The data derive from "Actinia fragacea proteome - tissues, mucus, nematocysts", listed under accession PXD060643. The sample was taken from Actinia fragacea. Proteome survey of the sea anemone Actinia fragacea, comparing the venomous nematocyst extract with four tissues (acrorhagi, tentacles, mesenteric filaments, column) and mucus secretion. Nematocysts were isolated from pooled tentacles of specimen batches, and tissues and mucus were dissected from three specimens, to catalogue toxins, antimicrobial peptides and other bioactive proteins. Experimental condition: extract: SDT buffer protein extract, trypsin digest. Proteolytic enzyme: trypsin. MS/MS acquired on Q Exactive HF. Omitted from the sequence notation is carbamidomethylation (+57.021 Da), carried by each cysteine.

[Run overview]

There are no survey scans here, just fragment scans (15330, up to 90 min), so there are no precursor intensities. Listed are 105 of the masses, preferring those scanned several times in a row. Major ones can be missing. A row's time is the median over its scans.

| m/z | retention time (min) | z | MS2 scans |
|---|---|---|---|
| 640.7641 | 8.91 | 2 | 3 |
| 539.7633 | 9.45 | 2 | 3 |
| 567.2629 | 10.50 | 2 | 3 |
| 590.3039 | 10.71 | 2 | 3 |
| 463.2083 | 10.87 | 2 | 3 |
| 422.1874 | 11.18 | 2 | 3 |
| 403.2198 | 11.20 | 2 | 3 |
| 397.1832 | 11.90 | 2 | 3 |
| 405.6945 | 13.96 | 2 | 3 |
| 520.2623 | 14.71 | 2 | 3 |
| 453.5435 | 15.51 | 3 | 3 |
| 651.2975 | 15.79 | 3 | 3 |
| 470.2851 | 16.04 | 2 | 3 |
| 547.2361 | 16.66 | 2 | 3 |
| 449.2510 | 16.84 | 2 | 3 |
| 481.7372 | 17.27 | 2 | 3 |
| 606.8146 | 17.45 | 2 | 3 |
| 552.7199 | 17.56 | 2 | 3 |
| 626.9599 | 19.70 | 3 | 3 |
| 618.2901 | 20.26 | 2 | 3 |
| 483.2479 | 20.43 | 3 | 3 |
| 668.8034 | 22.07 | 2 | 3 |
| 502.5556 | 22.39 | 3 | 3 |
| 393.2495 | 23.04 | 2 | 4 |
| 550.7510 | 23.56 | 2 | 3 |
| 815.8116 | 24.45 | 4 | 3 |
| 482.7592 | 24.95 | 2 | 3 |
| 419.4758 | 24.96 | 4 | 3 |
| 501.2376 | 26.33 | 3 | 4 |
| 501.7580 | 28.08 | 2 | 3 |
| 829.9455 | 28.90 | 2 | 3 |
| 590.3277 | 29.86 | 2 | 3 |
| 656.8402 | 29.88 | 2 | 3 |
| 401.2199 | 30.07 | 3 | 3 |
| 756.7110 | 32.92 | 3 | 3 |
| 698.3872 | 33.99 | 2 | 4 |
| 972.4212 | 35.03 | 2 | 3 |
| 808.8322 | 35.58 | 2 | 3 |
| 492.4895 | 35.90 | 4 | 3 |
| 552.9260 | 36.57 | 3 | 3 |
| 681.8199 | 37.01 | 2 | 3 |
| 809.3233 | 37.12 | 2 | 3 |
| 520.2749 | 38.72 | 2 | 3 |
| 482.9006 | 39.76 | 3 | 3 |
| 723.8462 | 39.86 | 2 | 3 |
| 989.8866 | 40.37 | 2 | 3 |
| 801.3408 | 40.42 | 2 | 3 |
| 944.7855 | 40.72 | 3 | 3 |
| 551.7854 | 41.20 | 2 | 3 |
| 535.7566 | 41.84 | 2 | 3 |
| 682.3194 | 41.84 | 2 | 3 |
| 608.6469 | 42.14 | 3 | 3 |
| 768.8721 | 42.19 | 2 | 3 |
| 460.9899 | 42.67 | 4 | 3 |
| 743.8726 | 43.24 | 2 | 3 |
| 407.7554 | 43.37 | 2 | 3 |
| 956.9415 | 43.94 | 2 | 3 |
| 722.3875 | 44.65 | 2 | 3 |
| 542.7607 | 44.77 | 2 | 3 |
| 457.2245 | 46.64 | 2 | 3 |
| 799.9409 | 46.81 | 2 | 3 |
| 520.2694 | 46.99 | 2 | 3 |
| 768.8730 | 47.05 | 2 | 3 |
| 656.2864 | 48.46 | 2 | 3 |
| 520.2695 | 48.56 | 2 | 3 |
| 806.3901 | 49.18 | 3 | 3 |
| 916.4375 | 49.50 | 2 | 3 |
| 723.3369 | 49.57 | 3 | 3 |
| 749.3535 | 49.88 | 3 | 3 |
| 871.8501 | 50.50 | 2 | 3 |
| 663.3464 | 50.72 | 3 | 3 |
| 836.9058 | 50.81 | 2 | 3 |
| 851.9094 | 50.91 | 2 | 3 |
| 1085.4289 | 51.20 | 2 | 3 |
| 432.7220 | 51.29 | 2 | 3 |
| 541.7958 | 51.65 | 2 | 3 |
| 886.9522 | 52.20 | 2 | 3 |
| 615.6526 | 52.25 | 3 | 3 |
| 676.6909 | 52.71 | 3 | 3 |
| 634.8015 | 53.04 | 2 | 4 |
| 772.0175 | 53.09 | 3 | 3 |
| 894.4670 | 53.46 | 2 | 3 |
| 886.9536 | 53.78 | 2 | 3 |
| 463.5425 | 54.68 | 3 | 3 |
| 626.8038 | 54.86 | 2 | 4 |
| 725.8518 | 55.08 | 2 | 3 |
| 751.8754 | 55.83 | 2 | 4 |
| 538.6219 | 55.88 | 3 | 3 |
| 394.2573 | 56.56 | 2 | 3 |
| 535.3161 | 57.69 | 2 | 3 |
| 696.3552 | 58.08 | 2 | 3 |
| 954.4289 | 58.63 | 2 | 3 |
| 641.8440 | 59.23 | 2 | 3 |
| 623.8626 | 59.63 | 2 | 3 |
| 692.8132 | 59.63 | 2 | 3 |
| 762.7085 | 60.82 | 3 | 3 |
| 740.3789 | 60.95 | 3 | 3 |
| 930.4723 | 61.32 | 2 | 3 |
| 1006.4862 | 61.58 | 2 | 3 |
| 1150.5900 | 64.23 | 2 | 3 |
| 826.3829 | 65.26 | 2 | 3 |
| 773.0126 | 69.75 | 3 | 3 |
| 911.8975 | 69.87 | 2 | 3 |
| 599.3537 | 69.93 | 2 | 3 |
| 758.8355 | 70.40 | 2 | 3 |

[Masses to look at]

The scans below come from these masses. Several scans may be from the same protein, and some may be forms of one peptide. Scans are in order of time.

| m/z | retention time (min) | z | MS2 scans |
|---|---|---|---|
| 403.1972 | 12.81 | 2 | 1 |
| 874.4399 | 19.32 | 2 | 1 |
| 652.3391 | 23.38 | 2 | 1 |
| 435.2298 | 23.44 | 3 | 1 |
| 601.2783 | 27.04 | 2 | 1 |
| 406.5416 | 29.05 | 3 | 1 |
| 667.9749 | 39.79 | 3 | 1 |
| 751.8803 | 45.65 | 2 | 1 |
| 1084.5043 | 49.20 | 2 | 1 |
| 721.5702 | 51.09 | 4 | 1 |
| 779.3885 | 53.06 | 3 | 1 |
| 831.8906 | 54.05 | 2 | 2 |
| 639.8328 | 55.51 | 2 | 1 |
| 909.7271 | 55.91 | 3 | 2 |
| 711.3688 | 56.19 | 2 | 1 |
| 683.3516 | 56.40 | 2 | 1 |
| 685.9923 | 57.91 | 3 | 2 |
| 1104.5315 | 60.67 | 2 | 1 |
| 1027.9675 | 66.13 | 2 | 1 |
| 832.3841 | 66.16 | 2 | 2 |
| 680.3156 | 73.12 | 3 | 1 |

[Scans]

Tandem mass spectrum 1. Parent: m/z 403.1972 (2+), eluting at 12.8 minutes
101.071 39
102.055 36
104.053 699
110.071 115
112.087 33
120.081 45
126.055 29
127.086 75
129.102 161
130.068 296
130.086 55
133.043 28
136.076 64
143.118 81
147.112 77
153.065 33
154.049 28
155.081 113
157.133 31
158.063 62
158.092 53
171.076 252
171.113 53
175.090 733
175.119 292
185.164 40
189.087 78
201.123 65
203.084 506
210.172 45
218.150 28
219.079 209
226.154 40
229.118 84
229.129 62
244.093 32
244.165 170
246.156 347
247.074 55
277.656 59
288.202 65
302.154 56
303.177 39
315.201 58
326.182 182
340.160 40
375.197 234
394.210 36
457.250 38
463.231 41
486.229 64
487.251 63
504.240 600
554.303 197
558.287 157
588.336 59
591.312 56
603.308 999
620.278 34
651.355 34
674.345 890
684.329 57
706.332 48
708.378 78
Candidate peptides:
1. MAVEEAR - 0.99
Protein: Reticulocalbin-3 (LOC116294961, A0A6P8HQ76, Actinia tenebrosa)
Interpreted peaks: {"y1 +R": 175.12, "y2 +A": 246.16, "y3 +E": 375.20, "y4 +E": 504.24, "y5 +V": 603.31, "y6 +A": 674.35, "b2 +MA": 203.08, "b3 +V": 302.15, "y1-17": 158.09, "y2-17": 229.13, "y4-18": 486.23, "a2": 175.09, "int(AV-28)": 143.12, "int(AV)": 171.11, "int(VE-28)": 201.12, "int(VE)": 229.12, "imm. E": 102.06, "imm. M": 104.05, "imm. R-17": 112.09}

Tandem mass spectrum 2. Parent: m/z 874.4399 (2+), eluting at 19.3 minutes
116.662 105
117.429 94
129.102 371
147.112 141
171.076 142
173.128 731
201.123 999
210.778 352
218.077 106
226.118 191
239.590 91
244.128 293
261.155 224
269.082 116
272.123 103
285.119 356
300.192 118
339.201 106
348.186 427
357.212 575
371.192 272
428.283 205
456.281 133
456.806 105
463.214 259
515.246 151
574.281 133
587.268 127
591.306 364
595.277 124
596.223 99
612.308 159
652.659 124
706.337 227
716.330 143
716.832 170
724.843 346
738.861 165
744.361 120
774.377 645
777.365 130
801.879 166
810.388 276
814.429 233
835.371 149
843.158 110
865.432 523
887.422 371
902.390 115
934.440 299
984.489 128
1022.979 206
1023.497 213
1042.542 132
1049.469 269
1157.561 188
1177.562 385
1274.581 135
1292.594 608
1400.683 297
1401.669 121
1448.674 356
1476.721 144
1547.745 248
Candidate peptides:
1. SLVGVDKDVEDKDSNK - 0.99
Protein: Reticulocalbin-3 (LOC116294961, A0A6P8HQ76, Actinia tenebrosa)
Interpreted peaks: {"y1 +K": 147.11, "y2 +N": 261.16, "y3 +S": 348.19, "y4 +D": 463.21, "y5 +K": 591.31, "y6 +D": 706.34, "y7 +E": 835.37, "y8 +V": 934.44, "y9 +D": 1049.47, "y10 +K": 1177.56, "y11 +D": 1292.59, "y13 +GV": 1448.67, "y13^2": 724.84, "y14 +V": 1547.75, "y14^2": 774.38, "b2 +SL": 201.12, "b3 +V": 300.19, "b4 +G": 357.21, "b5 +V": 456.28, "b8 +DKD": 814.43, "b10 +VE": 1042.54, "b11 +D": 1157.56, "b13 +KD": 1400.68, "b14^2 +S": 744.36, "y1-18": 129.10, "y2-17": 244.13, "y5-17": 574.28, "y11-18": 1274.58, "y13-17^2": 716.33, "b4-18": 339.20, "a2": 173.13, "a5": 428.28, "precursor-18^2": 865.43, "int(GVD)": 272.12, "int(VGVD)": 371.19, "y13-17^2 iso1": 716.83}

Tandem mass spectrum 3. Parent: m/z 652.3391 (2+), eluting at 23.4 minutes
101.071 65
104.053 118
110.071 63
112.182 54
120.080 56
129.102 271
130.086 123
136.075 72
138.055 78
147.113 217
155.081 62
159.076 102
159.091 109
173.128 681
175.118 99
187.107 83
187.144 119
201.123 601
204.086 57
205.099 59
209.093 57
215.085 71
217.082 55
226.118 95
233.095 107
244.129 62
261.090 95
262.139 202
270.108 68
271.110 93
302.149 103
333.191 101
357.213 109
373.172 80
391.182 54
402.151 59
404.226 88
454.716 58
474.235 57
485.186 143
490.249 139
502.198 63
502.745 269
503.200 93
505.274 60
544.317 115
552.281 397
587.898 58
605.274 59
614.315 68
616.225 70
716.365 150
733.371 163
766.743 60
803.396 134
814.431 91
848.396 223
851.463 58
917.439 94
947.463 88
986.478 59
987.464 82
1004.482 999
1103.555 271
Compared with scan 2, this peptide measures about 444.20 Da lighter. Shared peaks include that scan's b2, b4, b8 and y1. Shifted by that mass: scan 2's y6 to 262.14 (y2 here), y8 to 490.25 (y4 here), y9 to 605.27 (y5 here), y10 to 733.37 (y6 here), y11 to 848.40 (y7 here).
Candidate peptides:
1. SLVGVDKDVEDK - 0.99
Protein: Reticulocalbin-3 (LOC116294961, A0A6P8HQ76, Actinia tenebrosa)
Interpreted peaks: {"y1 +K": 147.11, "y2 +D": 262.14, "y3 +E": 391.18, "y4 +V": 490.25, "y5 +D": 605.27, "y6 +K": 733.37, "y7 +D": 848.40, "y8 +V": 947.46, "y8^2": 474.24, "y9 +G": 1004.48, "y9^2": 502.75, "y10 +V": 1103.56, "y10^2": 552.28, "b2 +SL": 201.12, "b4 +VG": 357.21, "b8": 814.43, "y1-18": 129.10, "y1-17": 130.09, "y2-18": 244.13, "y3-18": 373.17, "y9-18": 986.48, "y9-17": 987.46, "a2": 173.13}

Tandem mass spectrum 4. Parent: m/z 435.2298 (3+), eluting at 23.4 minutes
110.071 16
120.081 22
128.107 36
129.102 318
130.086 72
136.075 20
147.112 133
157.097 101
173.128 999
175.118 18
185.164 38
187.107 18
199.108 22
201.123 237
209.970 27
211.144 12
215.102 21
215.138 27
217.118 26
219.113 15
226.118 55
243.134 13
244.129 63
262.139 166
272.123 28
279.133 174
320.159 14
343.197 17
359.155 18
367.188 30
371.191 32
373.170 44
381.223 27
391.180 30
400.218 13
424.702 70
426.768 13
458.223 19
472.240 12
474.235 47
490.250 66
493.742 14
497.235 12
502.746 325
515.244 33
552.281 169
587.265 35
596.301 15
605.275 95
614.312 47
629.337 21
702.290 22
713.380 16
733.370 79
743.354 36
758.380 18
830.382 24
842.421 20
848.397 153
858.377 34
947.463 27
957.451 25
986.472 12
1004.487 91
The same neutral mass as scan 3, at another charge and at about the same time. The peaks in common include that scan's y5, y6, y7, y8, y8^2, y9, y9^2 and y10^2.
Candidate peptides:
1. SLVGVDKDVEDK - 0.99
Protein: Reticulocalbin-3 (LOC116294961, A0A6P8HQ76, Actinia tenebrosa)
Interpreted peaks: {"y1 +K": 147.11, "y2 +D": 262.14, "y3 +E": 391.18, "y4 +V": 490.25, "y5 +D": 605.28, "y6 +K": 733.37, "y6^2": 367.19, "y7 +D": 848.40, "y7^2": 424.70, "y8 +V": 947.46, "y8^2": 474.24, "y9 +G": 1004.49, "y9^2": 502.75, "y10^2 +V": 552.28, "b2 +SL": 201.12, "y1-18": 129.10, "y1-17": 130.09, "y2-18": 244.13, "y3-18": 373.17, "y4-18": 472.24, "y5-18": 587.27, "y7-18": 830.38, "y9-18": 986.47, "y9-18^2": 493.74, "a2": 173.13, "int(VG)": 157.10, "int(VD-28)": 187.11, "int(VD)": 215.10, "int(GVD)": 272.12, "int(VDK)": 343.20, "int(DKD)": 359.16, "int(VGVD)": 371.19, "int(GVDK)": 400.22, "int(VDKD)": 458.22}

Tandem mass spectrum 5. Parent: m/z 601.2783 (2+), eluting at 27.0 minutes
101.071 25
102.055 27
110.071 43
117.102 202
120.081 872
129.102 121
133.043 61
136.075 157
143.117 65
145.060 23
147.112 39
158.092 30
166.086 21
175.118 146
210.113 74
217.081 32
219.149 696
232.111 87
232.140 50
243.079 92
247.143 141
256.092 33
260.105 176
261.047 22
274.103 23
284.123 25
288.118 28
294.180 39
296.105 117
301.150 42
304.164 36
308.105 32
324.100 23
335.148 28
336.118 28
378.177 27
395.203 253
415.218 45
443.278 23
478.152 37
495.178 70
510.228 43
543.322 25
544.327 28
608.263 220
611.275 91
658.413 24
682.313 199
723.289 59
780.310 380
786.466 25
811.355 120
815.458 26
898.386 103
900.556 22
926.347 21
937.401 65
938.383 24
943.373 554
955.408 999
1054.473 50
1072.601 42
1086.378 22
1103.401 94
Candidate peptides:
1. FVGSEATDYGR - 0.99
Protein: Reticulocalbin-3 (LOC116294961, A0A6P8HQ76, Actinia tenebrosa)
Interpreted peaks: {"y1 +R": 175.12, "y2 +G": 232.14, "y3 +Y": 395.20, "y4 +D": 510.23, "y5 +T": 611.28, "y6 +A": 682.31, "y7 +E": 811.36, "y8 +S": 898.39, "y9 +G": 955.41, "y10 +V": 1054.47, "b2 +FV": 247.14, "b3 +G": 304.16, "y1-17": 158.09, "y3-17": 378.18, "y9-18": 937.40, "y9-17": 938.38, "a2": 219.15, "int(GS)": 145.06, "int(SE)": 217.08, "int(GSE-18)": 256.09, "int(GSE)": 274.10, "int(SEA)": 288.12, "int(DYG)": 336.12, "imm. E": 102.06, "imm. F": 120.08, "imm. Y": 136.08}

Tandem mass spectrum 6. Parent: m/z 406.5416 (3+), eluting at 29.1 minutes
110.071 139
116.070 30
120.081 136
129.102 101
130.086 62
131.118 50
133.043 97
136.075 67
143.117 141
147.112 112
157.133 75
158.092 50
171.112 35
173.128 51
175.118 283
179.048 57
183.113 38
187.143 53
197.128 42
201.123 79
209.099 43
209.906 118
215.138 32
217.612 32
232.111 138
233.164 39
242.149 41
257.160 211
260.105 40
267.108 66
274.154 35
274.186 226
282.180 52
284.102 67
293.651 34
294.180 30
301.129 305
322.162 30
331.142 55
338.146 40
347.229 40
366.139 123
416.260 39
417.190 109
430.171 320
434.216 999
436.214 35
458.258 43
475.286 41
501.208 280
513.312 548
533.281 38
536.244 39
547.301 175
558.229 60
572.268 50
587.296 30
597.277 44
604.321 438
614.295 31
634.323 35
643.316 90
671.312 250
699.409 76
Candidate peptides:
1. YHEALGLCVR - 0.99
Protein: Uncharacterized protein LOC116293562 (LOC116293562, A0A6P8HMC5, Actinia tenebrosa)
Interpreted peaks: {"y1 +R": 175.12, "y2 +V": 274.19, "y3 +C": 434.22, "y3^2": 217.61, "y4 +L": 547.30, "y4^2": 274.15, "y5 +G": 604.32, "b2 +YH": 301.13, "b3 +E": 430.17, "b4 +A": 501.21, "b5 +L": 614.30, "b6 +G": 671.31, "y1-17": 158.09, "y2-17": 257.16, "y3-17": 417.19, "y3-17^2": 209.10, "y5-17": 587.30, "a6": 643.32, "int(LG-28)": 143.12, "int(LG)": 171.11, "int(CV-28)": 232.11, "int(ALG)": 242.15, "int(CV)": 260.11, "int(HE)": 267.11, "int(GLC)": 331.14, "int(HEA)": 338.15, "imm. H": 110.07, "imm. C(cam)": 133.04, "imm. Y": 136.08}

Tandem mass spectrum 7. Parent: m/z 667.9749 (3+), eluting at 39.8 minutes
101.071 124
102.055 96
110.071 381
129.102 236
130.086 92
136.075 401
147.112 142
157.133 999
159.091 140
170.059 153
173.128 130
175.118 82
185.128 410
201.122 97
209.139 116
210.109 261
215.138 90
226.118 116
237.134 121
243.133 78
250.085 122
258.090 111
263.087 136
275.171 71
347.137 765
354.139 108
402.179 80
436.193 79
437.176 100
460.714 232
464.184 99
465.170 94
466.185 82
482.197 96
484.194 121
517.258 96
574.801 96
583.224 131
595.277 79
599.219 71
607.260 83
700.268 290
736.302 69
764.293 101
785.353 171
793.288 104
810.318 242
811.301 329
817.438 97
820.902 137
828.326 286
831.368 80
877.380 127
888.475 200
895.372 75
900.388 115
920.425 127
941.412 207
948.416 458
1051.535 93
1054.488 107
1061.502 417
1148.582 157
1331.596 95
Candidate peptides:
1. ALEYGHNYLIQTDHPCA - 0.99
Protein: Gelsolin-like protein 1 (LOC116300248, A0A6P8IA26, Actinia tenebrosa)
Interpreted peaks: {"y2 +CA": 250.09, "y3 +P": 347.14, "y4 +H": 484.19, "y5 +D": 599.22, "y6 +T": 700.27, "y7 +Q": 828.33, "y8 +I": 941.41, "y9 +L": 1054.49, "y11 +NY": 1331.60, "b2 +AL": 185.13, "b7": 785.35, "b8 +Y": 948.42, "b9 +L": 1061.50, "y4-18": 466.19, "y7-18": 810.32, "y7-17": 811.30, "y15-18^2": 900.39, "a2": 157.13, "a8": 920.43, "int(LE-28)": 215.14, "int(LE)": 243.13, "int(PC)": 258.09, "int(TDH)": 354.14, "int(QTDH)": 482.20, "imm. Q": 101.07, "imm. E": 102.06, "imm. H": 110.07, "imm. Y": 136.08}

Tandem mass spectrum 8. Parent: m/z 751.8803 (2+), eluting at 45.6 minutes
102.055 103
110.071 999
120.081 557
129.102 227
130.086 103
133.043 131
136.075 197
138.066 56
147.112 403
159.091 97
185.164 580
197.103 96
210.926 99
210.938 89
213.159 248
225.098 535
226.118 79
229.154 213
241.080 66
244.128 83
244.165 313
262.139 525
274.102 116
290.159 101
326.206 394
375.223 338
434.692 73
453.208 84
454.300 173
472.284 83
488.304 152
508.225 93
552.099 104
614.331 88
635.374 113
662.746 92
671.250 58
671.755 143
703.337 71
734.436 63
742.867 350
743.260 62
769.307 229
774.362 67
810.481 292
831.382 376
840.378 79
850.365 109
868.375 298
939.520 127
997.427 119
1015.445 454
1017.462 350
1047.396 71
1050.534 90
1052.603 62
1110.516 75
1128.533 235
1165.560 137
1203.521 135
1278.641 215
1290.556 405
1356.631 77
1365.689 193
Candidate peptides:
1. HSLDSNDVFILDK - 0.99
Protein: Gelsolin-like protein 1 (LOC116300248, A0A6P8IA26, Actinia tenebrosa)
Interpreted peaks: {"y1 +K": 147.11, "y2 +D": 262.14, "y3 +L": 375.22, "y4 +I": 488.30, "y5 +F": 635.37, "y6 +V": 734.44, "y9 +SND": 1050.53, "y10 +D": 1165.56, "y11 +L": 1278.64, "y12 +S": 1365.69, "b2 +HS": 225.10, "b4 +LD": 453.21, "b7 +SND": 769.31, "b8 +V": 868.38, "b8^2": 434.69, "b9 +F": 1015.45, "b9^2": 508.23, "b10 +I": 1128.53, "b12 +LD": 1356.63, "y1-18": 129.10, "y1-17": 130.09, "y2-18": 244.13, "b8-18": 850.37, "b9-18": 997.43, "b10-18": 1110.52, "a2": 197.10, "a8": 840.38, "precursor-18^2": 742.87, "imm. H": 110.07, "imm. F": 120.08}

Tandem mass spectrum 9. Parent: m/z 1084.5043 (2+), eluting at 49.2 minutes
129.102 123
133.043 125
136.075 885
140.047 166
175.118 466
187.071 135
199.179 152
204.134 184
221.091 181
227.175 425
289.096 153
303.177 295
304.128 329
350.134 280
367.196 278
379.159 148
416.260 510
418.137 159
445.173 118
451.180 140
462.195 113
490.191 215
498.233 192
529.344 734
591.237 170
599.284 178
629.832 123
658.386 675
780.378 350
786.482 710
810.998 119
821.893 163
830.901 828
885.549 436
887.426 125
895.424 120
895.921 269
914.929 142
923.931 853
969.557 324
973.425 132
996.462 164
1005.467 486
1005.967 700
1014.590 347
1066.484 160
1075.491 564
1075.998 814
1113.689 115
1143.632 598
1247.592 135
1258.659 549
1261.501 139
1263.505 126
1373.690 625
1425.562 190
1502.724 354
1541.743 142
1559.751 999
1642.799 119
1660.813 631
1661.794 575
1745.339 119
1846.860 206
Candidate peptides:
1. GTYGETGEDDEEVKELLQR - 0.99
Protein: Reticulocalbin-3 (LOC116294961, A0A6P8HQ76, Actinia tenebrosa)
Interpreted peaks: {"y1 +R": 175.12, "y2 +Q": 303.18, "y3 +L": 416.26, "y4 +L": 529.34, "y5 +E": 658.39, "y6 +K": 786.48, "y7 +V": 885.55, "y8 +E": 1014.59, "y9 +E": 1143.63, "y10 +D": 1258.66, "y10^2": 629.83, "y11 +D": 1373.69, "y12 +E": 1502.72, "y13 +G": 1559.75, "y13^2": 780.38, "y14^2 +T": 830.90, "y15^2 +E": 895.42, "y16 +G": 1846.86, "y16^2": 923.93, "y17^2 +Y": 1005.47, "b4": 379.16, "y13-18": 1541.74, "y14-18": 1642.80, "y14-18^2": 821.89, "y16-18^2": 914.93, "y17-18^2": 996.46, "b3-18": 304.13, "b5-18": 490.19, "b6-18": 591.24, "precursor-18^2": 1075.49, "int(GE)": 187.07, "int(LL-28)": 199.18, "int(YG)": 221.09, "int(LL)": 227.18, "int(YGE)": 350.13, "int(TYGE)": 451.18, "imm. Y": 136.08, "y17^2 iso1": 1005.97, "precursor-18^2 iso1": 1076.00}

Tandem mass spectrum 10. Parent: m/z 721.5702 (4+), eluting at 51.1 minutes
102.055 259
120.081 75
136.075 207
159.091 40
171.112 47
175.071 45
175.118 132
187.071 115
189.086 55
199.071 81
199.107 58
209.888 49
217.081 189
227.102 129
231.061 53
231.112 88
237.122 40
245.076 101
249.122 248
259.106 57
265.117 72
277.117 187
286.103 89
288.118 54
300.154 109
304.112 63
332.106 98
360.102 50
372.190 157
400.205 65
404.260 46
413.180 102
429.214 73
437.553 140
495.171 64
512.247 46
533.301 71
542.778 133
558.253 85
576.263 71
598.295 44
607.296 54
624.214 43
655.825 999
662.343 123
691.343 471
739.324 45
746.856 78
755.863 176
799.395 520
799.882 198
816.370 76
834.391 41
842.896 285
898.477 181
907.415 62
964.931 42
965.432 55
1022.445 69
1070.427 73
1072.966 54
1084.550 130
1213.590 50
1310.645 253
Candidate peptides:
1. EFLGEYTDDESSEAPEWVHEETKR - 0.99
Protein: Reticulocalbin-3 (LOC116294961, A0A6P8HQ76, Actinia tenebrosa)
Interpreted peaks: {"y1 +R": 175.12, "y3 +TK": 404.26, "y4 +E": 533.30, "y5 +E": 662.34, "y6 +H": 799.40, "y6^2": 400.21, "y7 +V": 898.48, "y8 +W": 1084.55, "y8^2": 542.78, "y9 +E": 1213.59, "y9^2": 607.30, "y10 +P": 1310.65, "y10^2": 655.83, "y10^3": 437.55, "y11^2 +A": 691.34, "y12^2 +E": 755.86, "y14^2 +SS": 842.90, "y15^2 +E": 907.42, "y16^2 +D": 964.93, "y17^2 +D": 1022.45, "y18^2 +T": 1072.97, "b2 +EF": 277.12, "b5 +LGE": 576.26, "b6 +Y": 739.32, "b9 +TDD": 1070.43, "y9-18^2": 598.30, "y12-18^2": 746.86, "b2-18": 259.11, "b3-18": 372.19, "b4-18": 429.21, "b5-18": 558.25, "a1": 102.06, "a2": 249.12, "int(LG)": 171.11, "int(SS)": 175.07, "int(GE)": 187.07, "int(TD-28)": 189.09, "int(TD-18)": 199.07, "int(PE-28)": 199.11, "int(TD)": 217.08, "int(PE)": 227.10, "int(DD)": 231.06, "int(YT-28)": 237.12, "int(DE)": 245.08, "int(YT)": 265.12, "int(ESS-18)": 286.10, "int(SEA)": 288.12, "int(LGE)": 300.15, "int(ESS)": 304.11, "int(TDD)": 332.11, "int(DDE)": 360.10, "int(PEW)": 413.18, "int(YTDD)": 495.17, "int(PEWV)": 512.25, "imm. F": 120.08, "imm. Y": 136.08, "imm. W": 159.09, "y16^2 iso1": 965.43}

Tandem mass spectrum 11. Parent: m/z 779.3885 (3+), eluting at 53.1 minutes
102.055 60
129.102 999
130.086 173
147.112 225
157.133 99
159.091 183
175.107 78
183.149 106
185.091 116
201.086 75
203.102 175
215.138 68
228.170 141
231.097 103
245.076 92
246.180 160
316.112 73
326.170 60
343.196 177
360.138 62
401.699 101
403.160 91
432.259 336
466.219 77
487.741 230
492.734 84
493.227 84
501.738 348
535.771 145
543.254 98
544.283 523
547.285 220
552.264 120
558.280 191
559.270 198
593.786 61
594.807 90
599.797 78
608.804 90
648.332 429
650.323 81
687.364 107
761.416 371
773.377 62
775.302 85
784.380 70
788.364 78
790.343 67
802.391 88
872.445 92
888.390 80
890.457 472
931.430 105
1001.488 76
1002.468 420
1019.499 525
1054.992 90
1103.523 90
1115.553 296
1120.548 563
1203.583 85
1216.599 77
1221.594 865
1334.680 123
Candidate peptides:
1. KVDTDKDEAITTEELTDWVK - 0.99
Protein: Reticulocalbin-3 (LOC116294961, A0A6P8HQ76, Actinia tenebrosa)
Interpreted peaks: {"y1 +K": 147.11, "y2 +V": 246.18, "y3 +W": 432.26, "y4 +D": 547.29, "y5 +T": 648.33, "y6 +L": 761.42, "y7 +E": 890.46, "y8 +E": 1019.50, "y9 +T": 1120.55, "y10 +T": 1221.59, "y11 +I": 1334.68, "y18^2": 1054.99, "b2 +KV": 228.17, "b3 +D": 343.20, "b5 +TD": 559.27, "b6 +K": 687.36, "b7 +D": 802.39, "b7^2": 401.70, "b8 +E": 931.43, "b8^2": 466.22, "b9 +A": 1002.47, "b9^2": 501.74, "b10 +I": 1115.55, "b10^2": 558.28, "b11 +T": 1216.60, "b11^2": 608.80, "b14^2 +TEE": 788.36, "y1-18": 129.10, "y1-17": 130.09, "y7-18": 872.45, "y8-18": 1001.49, "y9-17": 1103.52, "y9-17^2": 552.26, "y10-18": 1203.58, "b3-17": 326.17, "b7-18": 784.38, "b9-18^2": 492.73, "b9-17^2": 493.23, "b11-18^2": 599.80, "b12-18^2": 650.32, "precursor-18^3": 773.38, "int(TT-28)": 175.11, "int(TT-18)": 185.09, "int(EA)": 201.09, "int(TT)": 203.10, "int(IT)": 215.14, "int(TE)": 231.10, "int(DE)": 245.08, "int(DEA)": 316.11, "int(TEE)": 360.14, "int(TDW)": 403.16, "imm. E": 102.06, "imm. W": 159.09}

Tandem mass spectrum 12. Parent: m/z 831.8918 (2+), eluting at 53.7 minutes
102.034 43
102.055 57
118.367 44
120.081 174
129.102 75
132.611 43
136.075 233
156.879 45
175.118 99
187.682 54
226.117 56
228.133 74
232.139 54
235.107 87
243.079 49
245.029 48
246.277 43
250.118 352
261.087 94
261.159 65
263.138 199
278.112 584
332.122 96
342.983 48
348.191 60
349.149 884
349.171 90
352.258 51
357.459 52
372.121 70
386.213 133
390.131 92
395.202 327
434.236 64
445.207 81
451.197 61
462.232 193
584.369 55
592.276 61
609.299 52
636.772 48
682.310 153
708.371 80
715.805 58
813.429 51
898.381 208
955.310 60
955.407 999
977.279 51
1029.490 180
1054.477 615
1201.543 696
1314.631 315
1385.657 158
Against scan 5, the neutral mass is about 461.23 Da heavier. The peaks in common include scan 5's y1, y2, y3, y6, y8, y9 and y10. Shifted by that mass: scan 5's b2 to 708.37 (b6 here).
Candidate peptides:
1. NYALFVGSEATDYGR - 0.99
Protein: Reticulocalbin-3 (LOC116294961, A0A6P8HQ76, Actinia tenebrosa)
Interpreted peaks: {"y1 +R": 175.12, "y2 +G": 232.14, "y3 +Y": 395.20, "y6 +ATD": 682.31, "y8 +SE": 898.38, "y9 +G": 955.41, "y10 +V": 1054.48, "y11 +F": 1201.54, "y12 +L": 1314.63, "y13 +A": 1385.66, "b2 +NY": 278.11, "b3 +A": 349.15, "b4 +L": 462.23, "b5 +F": 609.30, "b6 +V": 708.37, "b2-17": 261.09, "b3-17": 332.12, "b4-17": 445.21, "b5-17": 592.28, "a2": 250.12, "a4": 434.24, "int(YA)": 235.11, "int(LF)": 261.16, "int(YAL)": 348.19, "imm. E": 102.06, "imm. F": 120.08, "imm. Y": 136.08}

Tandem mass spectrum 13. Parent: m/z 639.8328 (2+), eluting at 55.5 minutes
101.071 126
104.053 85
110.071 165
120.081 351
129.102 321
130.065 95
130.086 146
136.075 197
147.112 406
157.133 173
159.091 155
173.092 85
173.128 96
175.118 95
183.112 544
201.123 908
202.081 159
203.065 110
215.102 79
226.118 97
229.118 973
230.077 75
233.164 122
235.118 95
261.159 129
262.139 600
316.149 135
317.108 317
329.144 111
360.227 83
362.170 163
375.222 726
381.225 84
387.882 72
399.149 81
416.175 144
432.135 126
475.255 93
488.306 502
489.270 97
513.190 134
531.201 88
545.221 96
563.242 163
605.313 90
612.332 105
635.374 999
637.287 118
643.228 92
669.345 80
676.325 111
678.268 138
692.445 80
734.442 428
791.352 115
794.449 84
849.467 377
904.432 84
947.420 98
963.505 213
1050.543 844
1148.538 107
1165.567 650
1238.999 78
Against scan 8, this peptide measures about 224.10 Da lighter. Recurring here: that scan's y1, y2, y3, y4, y5, y6, y9 and y10. Shifted by that mass: that scan's b4 to 229.12 (b2 here), b7 to 545.22 (b5 here), b9 to 791.35 (b7 here), b10 to 904.43 (b8 here).
Candidate peptides:
1. LDSNDVFILDK - 0.99
Protein: Gelsolin-like protein 1 (LOC116300248, A0A6P8IA26, Actinia tenebrosa)
Interpreted peaks: {"y1 +K": 147.11, "y2 +D": 262.14, "y3 +L": 375.22, "y4 +I": 488.31, "y5 +F": 635.37, "y6 +V": 734.44, "y7 +D": 849.47, "y8 +N": 963.51, "y9 +S": 1050.54, "y10 +D": 1165.57, "b2 +LD": 229.12, "b3 +S": 316.15, "b5 +ND": 545.22, "b7 +VF": 791.35, "b8 +I": 904.43, "y1-18": 129.10, "y1-17": 130.09, "y10-17": 1148.54, "a2": 201.12, "int(SN)": 202.08, "int(DS)": 203.07, "int(DV)": 215.10, "int(ND)": 230.08, "int(FI-28)": 233.16, "int(FI)": 261.16, "int(DSN)": 317.11, "int(NDV)": 329.14, "int(VFI)": 360.23, "int(DVF)": 362.17, "int(SNDV)": 416.18, "int(DSND)": 432.14, "int(DVFI)": 475.26, "int(FILD)": 489.27, "imm. F": 120.08}

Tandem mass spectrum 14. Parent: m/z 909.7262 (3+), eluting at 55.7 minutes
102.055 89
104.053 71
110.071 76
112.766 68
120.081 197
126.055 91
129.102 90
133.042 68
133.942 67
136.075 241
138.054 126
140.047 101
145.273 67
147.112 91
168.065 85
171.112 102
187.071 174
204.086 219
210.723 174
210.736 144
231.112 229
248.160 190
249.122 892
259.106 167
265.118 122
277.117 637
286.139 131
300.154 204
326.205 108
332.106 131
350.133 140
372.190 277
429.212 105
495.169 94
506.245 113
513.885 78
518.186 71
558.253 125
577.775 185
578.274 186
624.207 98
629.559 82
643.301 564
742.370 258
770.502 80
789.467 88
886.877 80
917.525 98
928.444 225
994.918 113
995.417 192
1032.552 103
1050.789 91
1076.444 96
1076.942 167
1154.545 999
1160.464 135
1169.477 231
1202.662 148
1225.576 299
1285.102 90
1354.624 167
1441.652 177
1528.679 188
Compared with scan 10, this peptide measures about 156.09 Da lighter. Recurring here: that scan's b2. Shifted by that mass: scan 10's y3 to 248.16 (y2 here), y5 to 506.25 (y4 here), y6 to 643.30 (y5 here), y7 to 742.37 (y6 here), y8 to 928.44 (y7 here).
Candidate peptides:
1. EFLGEYTDDESSEAPEWVHEETK - 0.99
Protein: Reticulocalbin-3 (LOC116294961, A0A6P8HQ76, Actinia tenebrosa)
Interpreted peaks: {"y1 +K": 147.11, "y2 +T": 248.16, "y4 +EE": 506.25, "y5 +H": 643.30, "y6 +V": 742.37, "y7 +W": 928.44, "y9 +PE": 1154.55, "y9^2": 577.78, "y10 +A": 1225.58, "y11 +E": 1354.62, "y12 +S": 1441.65, "y13 +S": 1528.68, "y15^2 +DE": 886.88, "y17^2 +TD": 994.92, "y18^2 +Y": 1076.44, "y20^2 +GE": 1169.48, "b2 +EF": 277.12, "y1-18": 129.10, "y20-18^2": 1160.46, "b2-18": 259.11, "b3-18": 372.19, "b4-18": 429.21, "b5-18": 558.25, "a1": 102.06, "a2": 249.12, "int(LG)": 171.11, "int(GE)": 187.07, "int(YT)": 265.12, "int(LGE)": 300.15, "int(TDD)": 332.11, "int(GEY)": 350.13, "int(YTDD)": 495.17, "imm. H": 110.07, "imm. F": 120.08, "imm. Y": 136.08, "y9^2 iso1": 578.27, "y17^2 iso1": 995.42, "y18^2 iso1": 1076.94}

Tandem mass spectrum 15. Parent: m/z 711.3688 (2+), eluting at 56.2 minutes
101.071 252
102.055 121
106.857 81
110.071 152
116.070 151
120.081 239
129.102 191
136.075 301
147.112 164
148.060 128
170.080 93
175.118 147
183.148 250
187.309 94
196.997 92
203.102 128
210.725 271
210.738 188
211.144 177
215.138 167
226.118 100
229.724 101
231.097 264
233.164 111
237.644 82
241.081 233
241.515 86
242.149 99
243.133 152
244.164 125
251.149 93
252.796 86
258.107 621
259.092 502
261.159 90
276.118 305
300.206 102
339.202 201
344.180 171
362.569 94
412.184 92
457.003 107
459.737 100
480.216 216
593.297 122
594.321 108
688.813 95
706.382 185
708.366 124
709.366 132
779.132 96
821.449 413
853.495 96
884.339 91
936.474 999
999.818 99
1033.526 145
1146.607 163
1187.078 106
Candidate peptides:
1. TELLHNIDPLQE - 0.99
Protein: Arylsulfatase B-like (LOC116291801, A0A6P8HQF9, Actinia tenebrosa)
Interpreted peaks: {"y1 +E": 148.06, "y2 +Q": 276.12, "b2 +TE": 231.10, "b3 +L": 344.18, "b5 +LH": 594.32, "b6 +N": 708.37, "b7 +I": 821.45, "b8 +D": 936.47, "b9 +P": 1033.53, "b10 +L": 1146.61, "y2-18": 258.11, "y2-17": 259.09, "b8-18^2": 459.74, "a2": 203.10, "int(PL-28)": 183.15, "int(PL)": 211.14, "int(EL-28)": 215.14, "int(LQ)": 242.15, "int(EL)": 243.13, "int(LH)": 251.15, "int(PLQ)": 339.20, "int(HNID)": 480.22, "imm. Q": 101.07, "imm. E": 102.06, "imm. H": 110.07}

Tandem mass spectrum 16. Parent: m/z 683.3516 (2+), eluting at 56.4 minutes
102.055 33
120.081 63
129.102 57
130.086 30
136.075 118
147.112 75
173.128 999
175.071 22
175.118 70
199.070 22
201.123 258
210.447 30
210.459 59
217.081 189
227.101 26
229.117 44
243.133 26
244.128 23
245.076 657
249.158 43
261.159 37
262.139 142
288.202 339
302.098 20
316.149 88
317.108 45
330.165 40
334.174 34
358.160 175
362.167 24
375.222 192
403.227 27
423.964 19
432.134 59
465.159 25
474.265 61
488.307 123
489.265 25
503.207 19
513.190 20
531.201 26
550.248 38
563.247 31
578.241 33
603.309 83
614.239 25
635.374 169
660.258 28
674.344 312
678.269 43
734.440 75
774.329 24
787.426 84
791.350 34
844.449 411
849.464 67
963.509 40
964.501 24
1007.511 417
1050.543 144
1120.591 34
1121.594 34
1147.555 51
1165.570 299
Compared with scan 13, this peptide measures about 87.04 Da heavier. Shared peaks include scan 13's y3, y4, y5, y6, y7, y8, y9 and y10. Moved by the same mass: scan 13's b2 to 316.15 (b3 here).
Candidate peptides:
1. SLDSNDVFILDK - 0.99
Protein: Gelsolin-like protein 1 (LOC116300248, A0A6P8IA26, Actinia tenebrosa)
Interpreted peaks: {"y1 +K": 147.11, "y2 +D": 262.14, "y3 +L": 375.22, "y4 +I": 488.31, "y5 +F": 635.37, "y6 +V": 734.44, "y7 +D": 849.46, "y8 +N": 963.51, "y9 +S": 1050.54, "y10 +D": 1165.57, "b2 +SL": 201.12, "b3 +D": 316.15, "y1-18": 129.10, "y1-17": 130.09, "y2-18": 244.13, "y10-18": 1147.56, "b6-18": 614.24, "a2": 173.13, "precursor-18^2": 674.34, "int(LD)": 229.12, "int(FI)": 261.16, "int(DSN)": 317.11, "int(DVF)": 362.17, "int(DSND)": 432.13, "int(FILD)": 489.27, "imm. F": 120.08}

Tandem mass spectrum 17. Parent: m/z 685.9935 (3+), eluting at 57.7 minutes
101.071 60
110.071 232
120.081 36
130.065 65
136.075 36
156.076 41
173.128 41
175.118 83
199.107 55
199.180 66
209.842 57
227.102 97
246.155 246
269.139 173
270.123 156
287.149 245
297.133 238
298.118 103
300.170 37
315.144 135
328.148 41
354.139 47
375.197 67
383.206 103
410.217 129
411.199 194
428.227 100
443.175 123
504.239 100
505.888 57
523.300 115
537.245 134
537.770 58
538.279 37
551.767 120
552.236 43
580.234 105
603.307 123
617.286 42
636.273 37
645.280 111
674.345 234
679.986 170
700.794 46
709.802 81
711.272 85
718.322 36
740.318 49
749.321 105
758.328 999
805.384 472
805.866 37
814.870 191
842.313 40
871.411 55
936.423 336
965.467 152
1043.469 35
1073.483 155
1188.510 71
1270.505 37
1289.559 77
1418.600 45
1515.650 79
Against scan 1, this peptide measures about 1250.58 Da heavier. Shared peaks include scan 1's y1, y2, y3, y4, y5 and y6.
Candidate peptides:
1. QWILPETDHMMAVEEAR - 0.99
Protein: Reticulocalbin-3 (LOC116294961, A0A6P8HQ76, Actinia tenebrosa)
Interpreted peaks: {"y1 +R": 175.12, "y2 +A": 246.16, "y3 +E": 375.20, "y4 +E": 504.24, "y5 +V": 603.31, "y6 +A": 674.35, "y7 +M": 805.38, "y8 +M": 936.42, "y9 +H": 1073.48, "y9^2": 537.25, "y10 +D": 1188.51, "y11 +T": 1289.56, "y11^2": 645.28, "y12 +E": 1418.60, "y12^2": 709.80, "y13 +P": 1515.65, "y13^2": 758.33, "y14^2 +L": 814.87, "y15^2 +I": 871.41, "b2 +QW": 315.14, "b3 +I": 428.23, "y11-18^2": 636.27, "y12-18^2": 700.79, "y13-18^2": 749.32, "y14-18^2": 805.87, "b2-18": 297.13, "b2-17": 298.12, "b3-18": 410.22, "b3-17": 411.20, "b4-18": 523.30, "b8-18": 965.47, "b9-18^2": 551.77, "b10-18^2": 617.29, "b12-18^2": 718.32, "a1": 101.07, "a2": 287.15, "precursor-18^3": 679.99, "int(PE-28)": 199.11, "int(PE)": 227.10, "int(WI)": 300.17, "int(PET)": 328.15, "int(TDH)": 354.14, "int(PETD)": 443.18, "int(PETDH)": 580.23, "int(PETDHM)": 711.27, "imm. H": 110.07}

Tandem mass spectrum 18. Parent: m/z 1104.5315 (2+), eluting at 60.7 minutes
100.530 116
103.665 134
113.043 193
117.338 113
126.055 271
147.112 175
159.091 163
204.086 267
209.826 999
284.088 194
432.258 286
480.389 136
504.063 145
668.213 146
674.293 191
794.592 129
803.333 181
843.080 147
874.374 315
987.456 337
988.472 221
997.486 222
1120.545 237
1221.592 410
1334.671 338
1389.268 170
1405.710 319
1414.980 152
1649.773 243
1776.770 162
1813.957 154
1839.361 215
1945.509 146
Compared with scan 11, this peptide measures about 128.10 Da lighter. The peaks in common include that scan's y1, y3, y9, y10 and y11. Moved by the same mass: that scan's b7 to 674.29 (b6 here), b8 to 803.33 (b7 here), b9 to 874.37 (b8 here), b10 to 987.46 (b9 here).
Candidate peptides:
1. VDTDKDEAITTEELTDWVK - 0.99
Protein: Reticulocalbin-3 (LOC116294961, A0A6P8HQ76, Actinia tenebrosa)
Interpreted peaks: {"y1 +K": 147.11, "y3 +WV": 432.26, "y9": 1120.55, "y10 +T": 1221.59, "y11 +I": 1334.67, "y12 +A": 1405.71, "y14 +DE": 1649.77, "y17^2 +TDK": 997.49, "b6": 674.29, "b7 +E": 803.33, "b8 +A": 874.37, "b9 +I": 987.46, "b16": 1776.77, "y17-18^2": 988.47, "imm. W": 159.09}

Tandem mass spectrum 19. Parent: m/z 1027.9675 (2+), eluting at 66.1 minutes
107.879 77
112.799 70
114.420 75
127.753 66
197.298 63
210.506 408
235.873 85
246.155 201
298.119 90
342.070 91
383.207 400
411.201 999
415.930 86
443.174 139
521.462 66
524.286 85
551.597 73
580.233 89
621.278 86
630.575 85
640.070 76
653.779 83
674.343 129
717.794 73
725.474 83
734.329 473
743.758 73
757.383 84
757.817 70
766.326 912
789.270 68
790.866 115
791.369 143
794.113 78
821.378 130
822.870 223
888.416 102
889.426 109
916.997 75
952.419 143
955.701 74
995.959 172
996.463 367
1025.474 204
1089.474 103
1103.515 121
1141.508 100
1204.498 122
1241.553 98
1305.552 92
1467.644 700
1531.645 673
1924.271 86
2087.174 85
Candidate peptides:
1. [-17.0265]-QWILPETDHMM[+15.9949]AVEEAR - 0.98
Protein: Reticulocalbin-3 (LOC116294961, A0A6P8HQ76, Actinia tenebrosa)
Interpreted peaks: {"y2 +AR": 246.16, "y6": 674.34, "y7 +M[+15.9949]": 821.38, "y8 +M": 952.42, "y9 +H": 1089.47, "y10 +D": 1204.50, "y11 +T": 1305.55, "y12^2 +E": 717.79, "y13 +P": 1531.65, "y13^2": 766.33, "y14^2 +L": 822.87, "b2 +[-17.0265]-QW": 298.12, "b3 +I": 411.20, "b4 +L": 524.29, "b9": 1103.52, "y7-64": 757.38, "y8-64": 888.42, "y9-64": 1025.47, "y11-64": 1241.55, "y13-64": 1467.64, "y13-64^2": 734.33, "y13-17^2": 757.82, "y14-64^2": 790.87, "a3": 383.21, "int(PETD)": 443.17, "int(PETDH)": 580.23, "y14-64^2 iso1": 791.37, "y8-64 iso1": 889.43}

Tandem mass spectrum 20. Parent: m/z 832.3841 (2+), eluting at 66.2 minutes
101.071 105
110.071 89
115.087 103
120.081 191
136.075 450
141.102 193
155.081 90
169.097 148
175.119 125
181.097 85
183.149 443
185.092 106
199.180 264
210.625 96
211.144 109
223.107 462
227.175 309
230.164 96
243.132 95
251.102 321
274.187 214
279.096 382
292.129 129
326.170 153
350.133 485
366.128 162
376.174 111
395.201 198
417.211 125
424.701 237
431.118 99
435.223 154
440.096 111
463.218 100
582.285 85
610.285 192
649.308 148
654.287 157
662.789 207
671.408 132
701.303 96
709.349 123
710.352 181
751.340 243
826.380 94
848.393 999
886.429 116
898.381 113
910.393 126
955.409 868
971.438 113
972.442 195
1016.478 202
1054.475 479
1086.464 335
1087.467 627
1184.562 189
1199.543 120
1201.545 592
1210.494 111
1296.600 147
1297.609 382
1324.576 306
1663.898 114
Compared with scan 12, the neutral mass is about 0.98 Da heavier. Recurring here: that scan's y1, y3, y8, y9, y10 and y11. Moved by the same mass: that scan's b2 to 279.10, b3 to 350.13, b4 to 463.22, b5 to 610.29, b6 to 709.35.
Candidate peptides:
1. N[+0.9840]YALFVGSEATDYGR - 0.98
Protein: Reticulocalbin-3 (LOC116294961, A0A6P8HQ76, Actinia tenebrosa)
Interpreted peaks: {"y1 +R": 175.12, "y3 +YG": 395.20, "y8": 898.38, "y9 +G": 955.41, "y10 +V": 1054.48, "y11 +F": 1201.55, "b2 +N[+0.9840]Y": 279.10, "b3 +A": 350.13, "b4 +L": 463.22, "b5 +F": 610.29, "b6 +V": 709.35, "y12-17": 1297.61, "y12-17^2": 649.31, "a2": 251.10, "a4": 435.22, "imm. F": 120.08, "imm. Y": 136.08}

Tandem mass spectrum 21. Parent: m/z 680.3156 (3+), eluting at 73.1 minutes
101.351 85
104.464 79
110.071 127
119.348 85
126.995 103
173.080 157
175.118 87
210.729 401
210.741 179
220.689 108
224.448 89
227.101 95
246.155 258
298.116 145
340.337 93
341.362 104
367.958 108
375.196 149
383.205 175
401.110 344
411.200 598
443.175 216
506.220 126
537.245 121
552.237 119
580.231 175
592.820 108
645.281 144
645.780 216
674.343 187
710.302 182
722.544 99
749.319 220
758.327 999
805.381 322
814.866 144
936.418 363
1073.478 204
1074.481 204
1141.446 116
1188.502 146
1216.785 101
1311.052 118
Compared with scan 19, the neutral mass is about 16.00 Da lighter. Shared peaks include scan 19's b2, b3, y2 and y6. Moved by the same mass, divided by the ion's charge: scan 19's y7 to 805.38, y8 to 936.42, y9 to 1073.48, y10 to 1188.50, y13^2 to 758.33.
Candidate peptides:
1. [-17.0265]-QWILPETDHMMAVEEAR - 0.99
Protein: Reticulocalbin-3 (LOC116294961, A0A6P8HQ76, Actinia tenebrosa)
Interpreted peaks: {"y1 +R": 175.12, "y2 +A": 246.16, "y3 +E": 375.20, "y6 +AVE": 674.34, "y7 +M": 805.38, "y8 +M": 936.42, "y9 +H": 1073.48, "y9^2": 537.25, "y10 +D": 1188.50, "y11^2 +T": 645.28, "y13^2 +PE": 758.33, "y14^2 +L": 814.87, "b2 +[-17.0265]-QW": 298.12, "b3 +I": 411.20, "y13-18^2": 749.32, "b12-17^2": 710.30, "a3": 383.21, "int(PE)": 227.10, "int(PETD)": 443.18, "int(PETDH)": 580.23, "imm. H": 110.07, "y11^2 iso1": 645.78, "y9 iso1": 1074.48}

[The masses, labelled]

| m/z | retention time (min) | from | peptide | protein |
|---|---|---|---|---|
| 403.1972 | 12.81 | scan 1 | MAVEEAR | Reticulocalbin-3 (A0A6P8HQ76) |
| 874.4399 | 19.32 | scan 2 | SLVGVDKDVEDKDSNK | Reticulocalbin-3 (A0A6P8HQ76) |
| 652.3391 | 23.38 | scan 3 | SLVGVDKDVEDK | Reticulocalbin-3 (A0A6P8HQ76) |
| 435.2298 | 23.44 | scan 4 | SLVGVDKDVEDK | Reticulocalbin-3 (A0A6P8HQ76) |
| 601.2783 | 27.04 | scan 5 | FVGSEATDYGR | Reticulocalbin-3 (A0A6P8HQ76) |
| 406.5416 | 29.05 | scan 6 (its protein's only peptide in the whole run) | YHEALGLCVR | Uncharacterized protein LOC116293562 (A0A6P8HMC5) (rests on one peptide) |
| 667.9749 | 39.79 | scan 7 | ALEYGHNYLIQTDHPCA | Gelsolin-like protein 1 (A0A6P8IA26) |
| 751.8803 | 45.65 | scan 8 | HSLDSNDVFILDK | Gelsolin-like protein 1 (A0A6P8IA26) |
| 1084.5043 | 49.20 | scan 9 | GTYGETGEDDEEVKELLQR | Reticulocalbin-3 (A0A6P8HQ76) |
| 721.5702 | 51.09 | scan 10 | EFLGEYTDDESSEAPEWVHEETKR | Reticulocalbin-3 (A0A6P8HQ76) |
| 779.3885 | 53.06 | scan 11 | KVDTDKDEAITTEELTDWVK | Reticulocalbin-3 (A0A6P8HQ76) |
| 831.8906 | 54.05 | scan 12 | NYALFVGSEATDYGR | Reticulocalbin-3 (A0A6P8HQ76) |
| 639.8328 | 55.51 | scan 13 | LDSNDVFILDK | Gelsolin-like protein 1 (A0A6P8IA26) |
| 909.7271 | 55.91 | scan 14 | EFLGEYTDDESSEAPEWVHEETK | Reticulocalbin-3 (A0A6P8HQ76) |
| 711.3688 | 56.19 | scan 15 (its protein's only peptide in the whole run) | TELLHNIDPLQE | Arylsulfatase B-like (A0A6P8HQF9) (rests on one peptide) |
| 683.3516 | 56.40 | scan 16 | SLDSNDVFILDK | Gelsolin-like protein 1 (A0A6P8IA26) |
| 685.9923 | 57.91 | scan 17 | QWILPETDHMMAVEEAR | Reticulocalbin-3 (A0A6P8HQ76) |
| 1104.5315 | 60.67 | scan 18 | VDTDKDEAITTEELTDWVK | Reticulocalbin-3 (A0A6P8HQ76) |
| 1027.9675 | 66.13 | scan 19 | [-17.0265]-QWILPETDHMM[+15.9949]AVEEAR | Reticulocalbin-3 (A0A6P8HQ76) |
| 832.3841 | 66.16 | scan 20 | N[+0.9840]YALFVGSEATDYGR | Reticulocalbin-3 (A0A6P8HQ76) |
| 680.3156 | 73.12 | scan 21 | [-17.0265]-QWILPETDHMMAVEEAR | Reticulocalbin-3 (A0A6P8HQ76) |

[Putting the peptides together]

- Scans 1, 2, 3, 4, 5, 9, 10, 11, 12, 14, 17, 18, 19, 20 and 21: 11 peptides of Reticulocalbin-3 (LOC116294961, A0A6P8HQ76, Actinia tenebrosa). These scans cover residues 80-99, 106-121, 133-151, 208-231, 251-267 and 289-303 of its 310 residues.
- Scans 7, 8, 13 and 16: 4 peptides of Gelsolin-like protein 1 (LOC116300248, A0A6P8IA26, Actinia tenebrosa). These scans cover residues 190-202 and 331-347 of its 366 residues.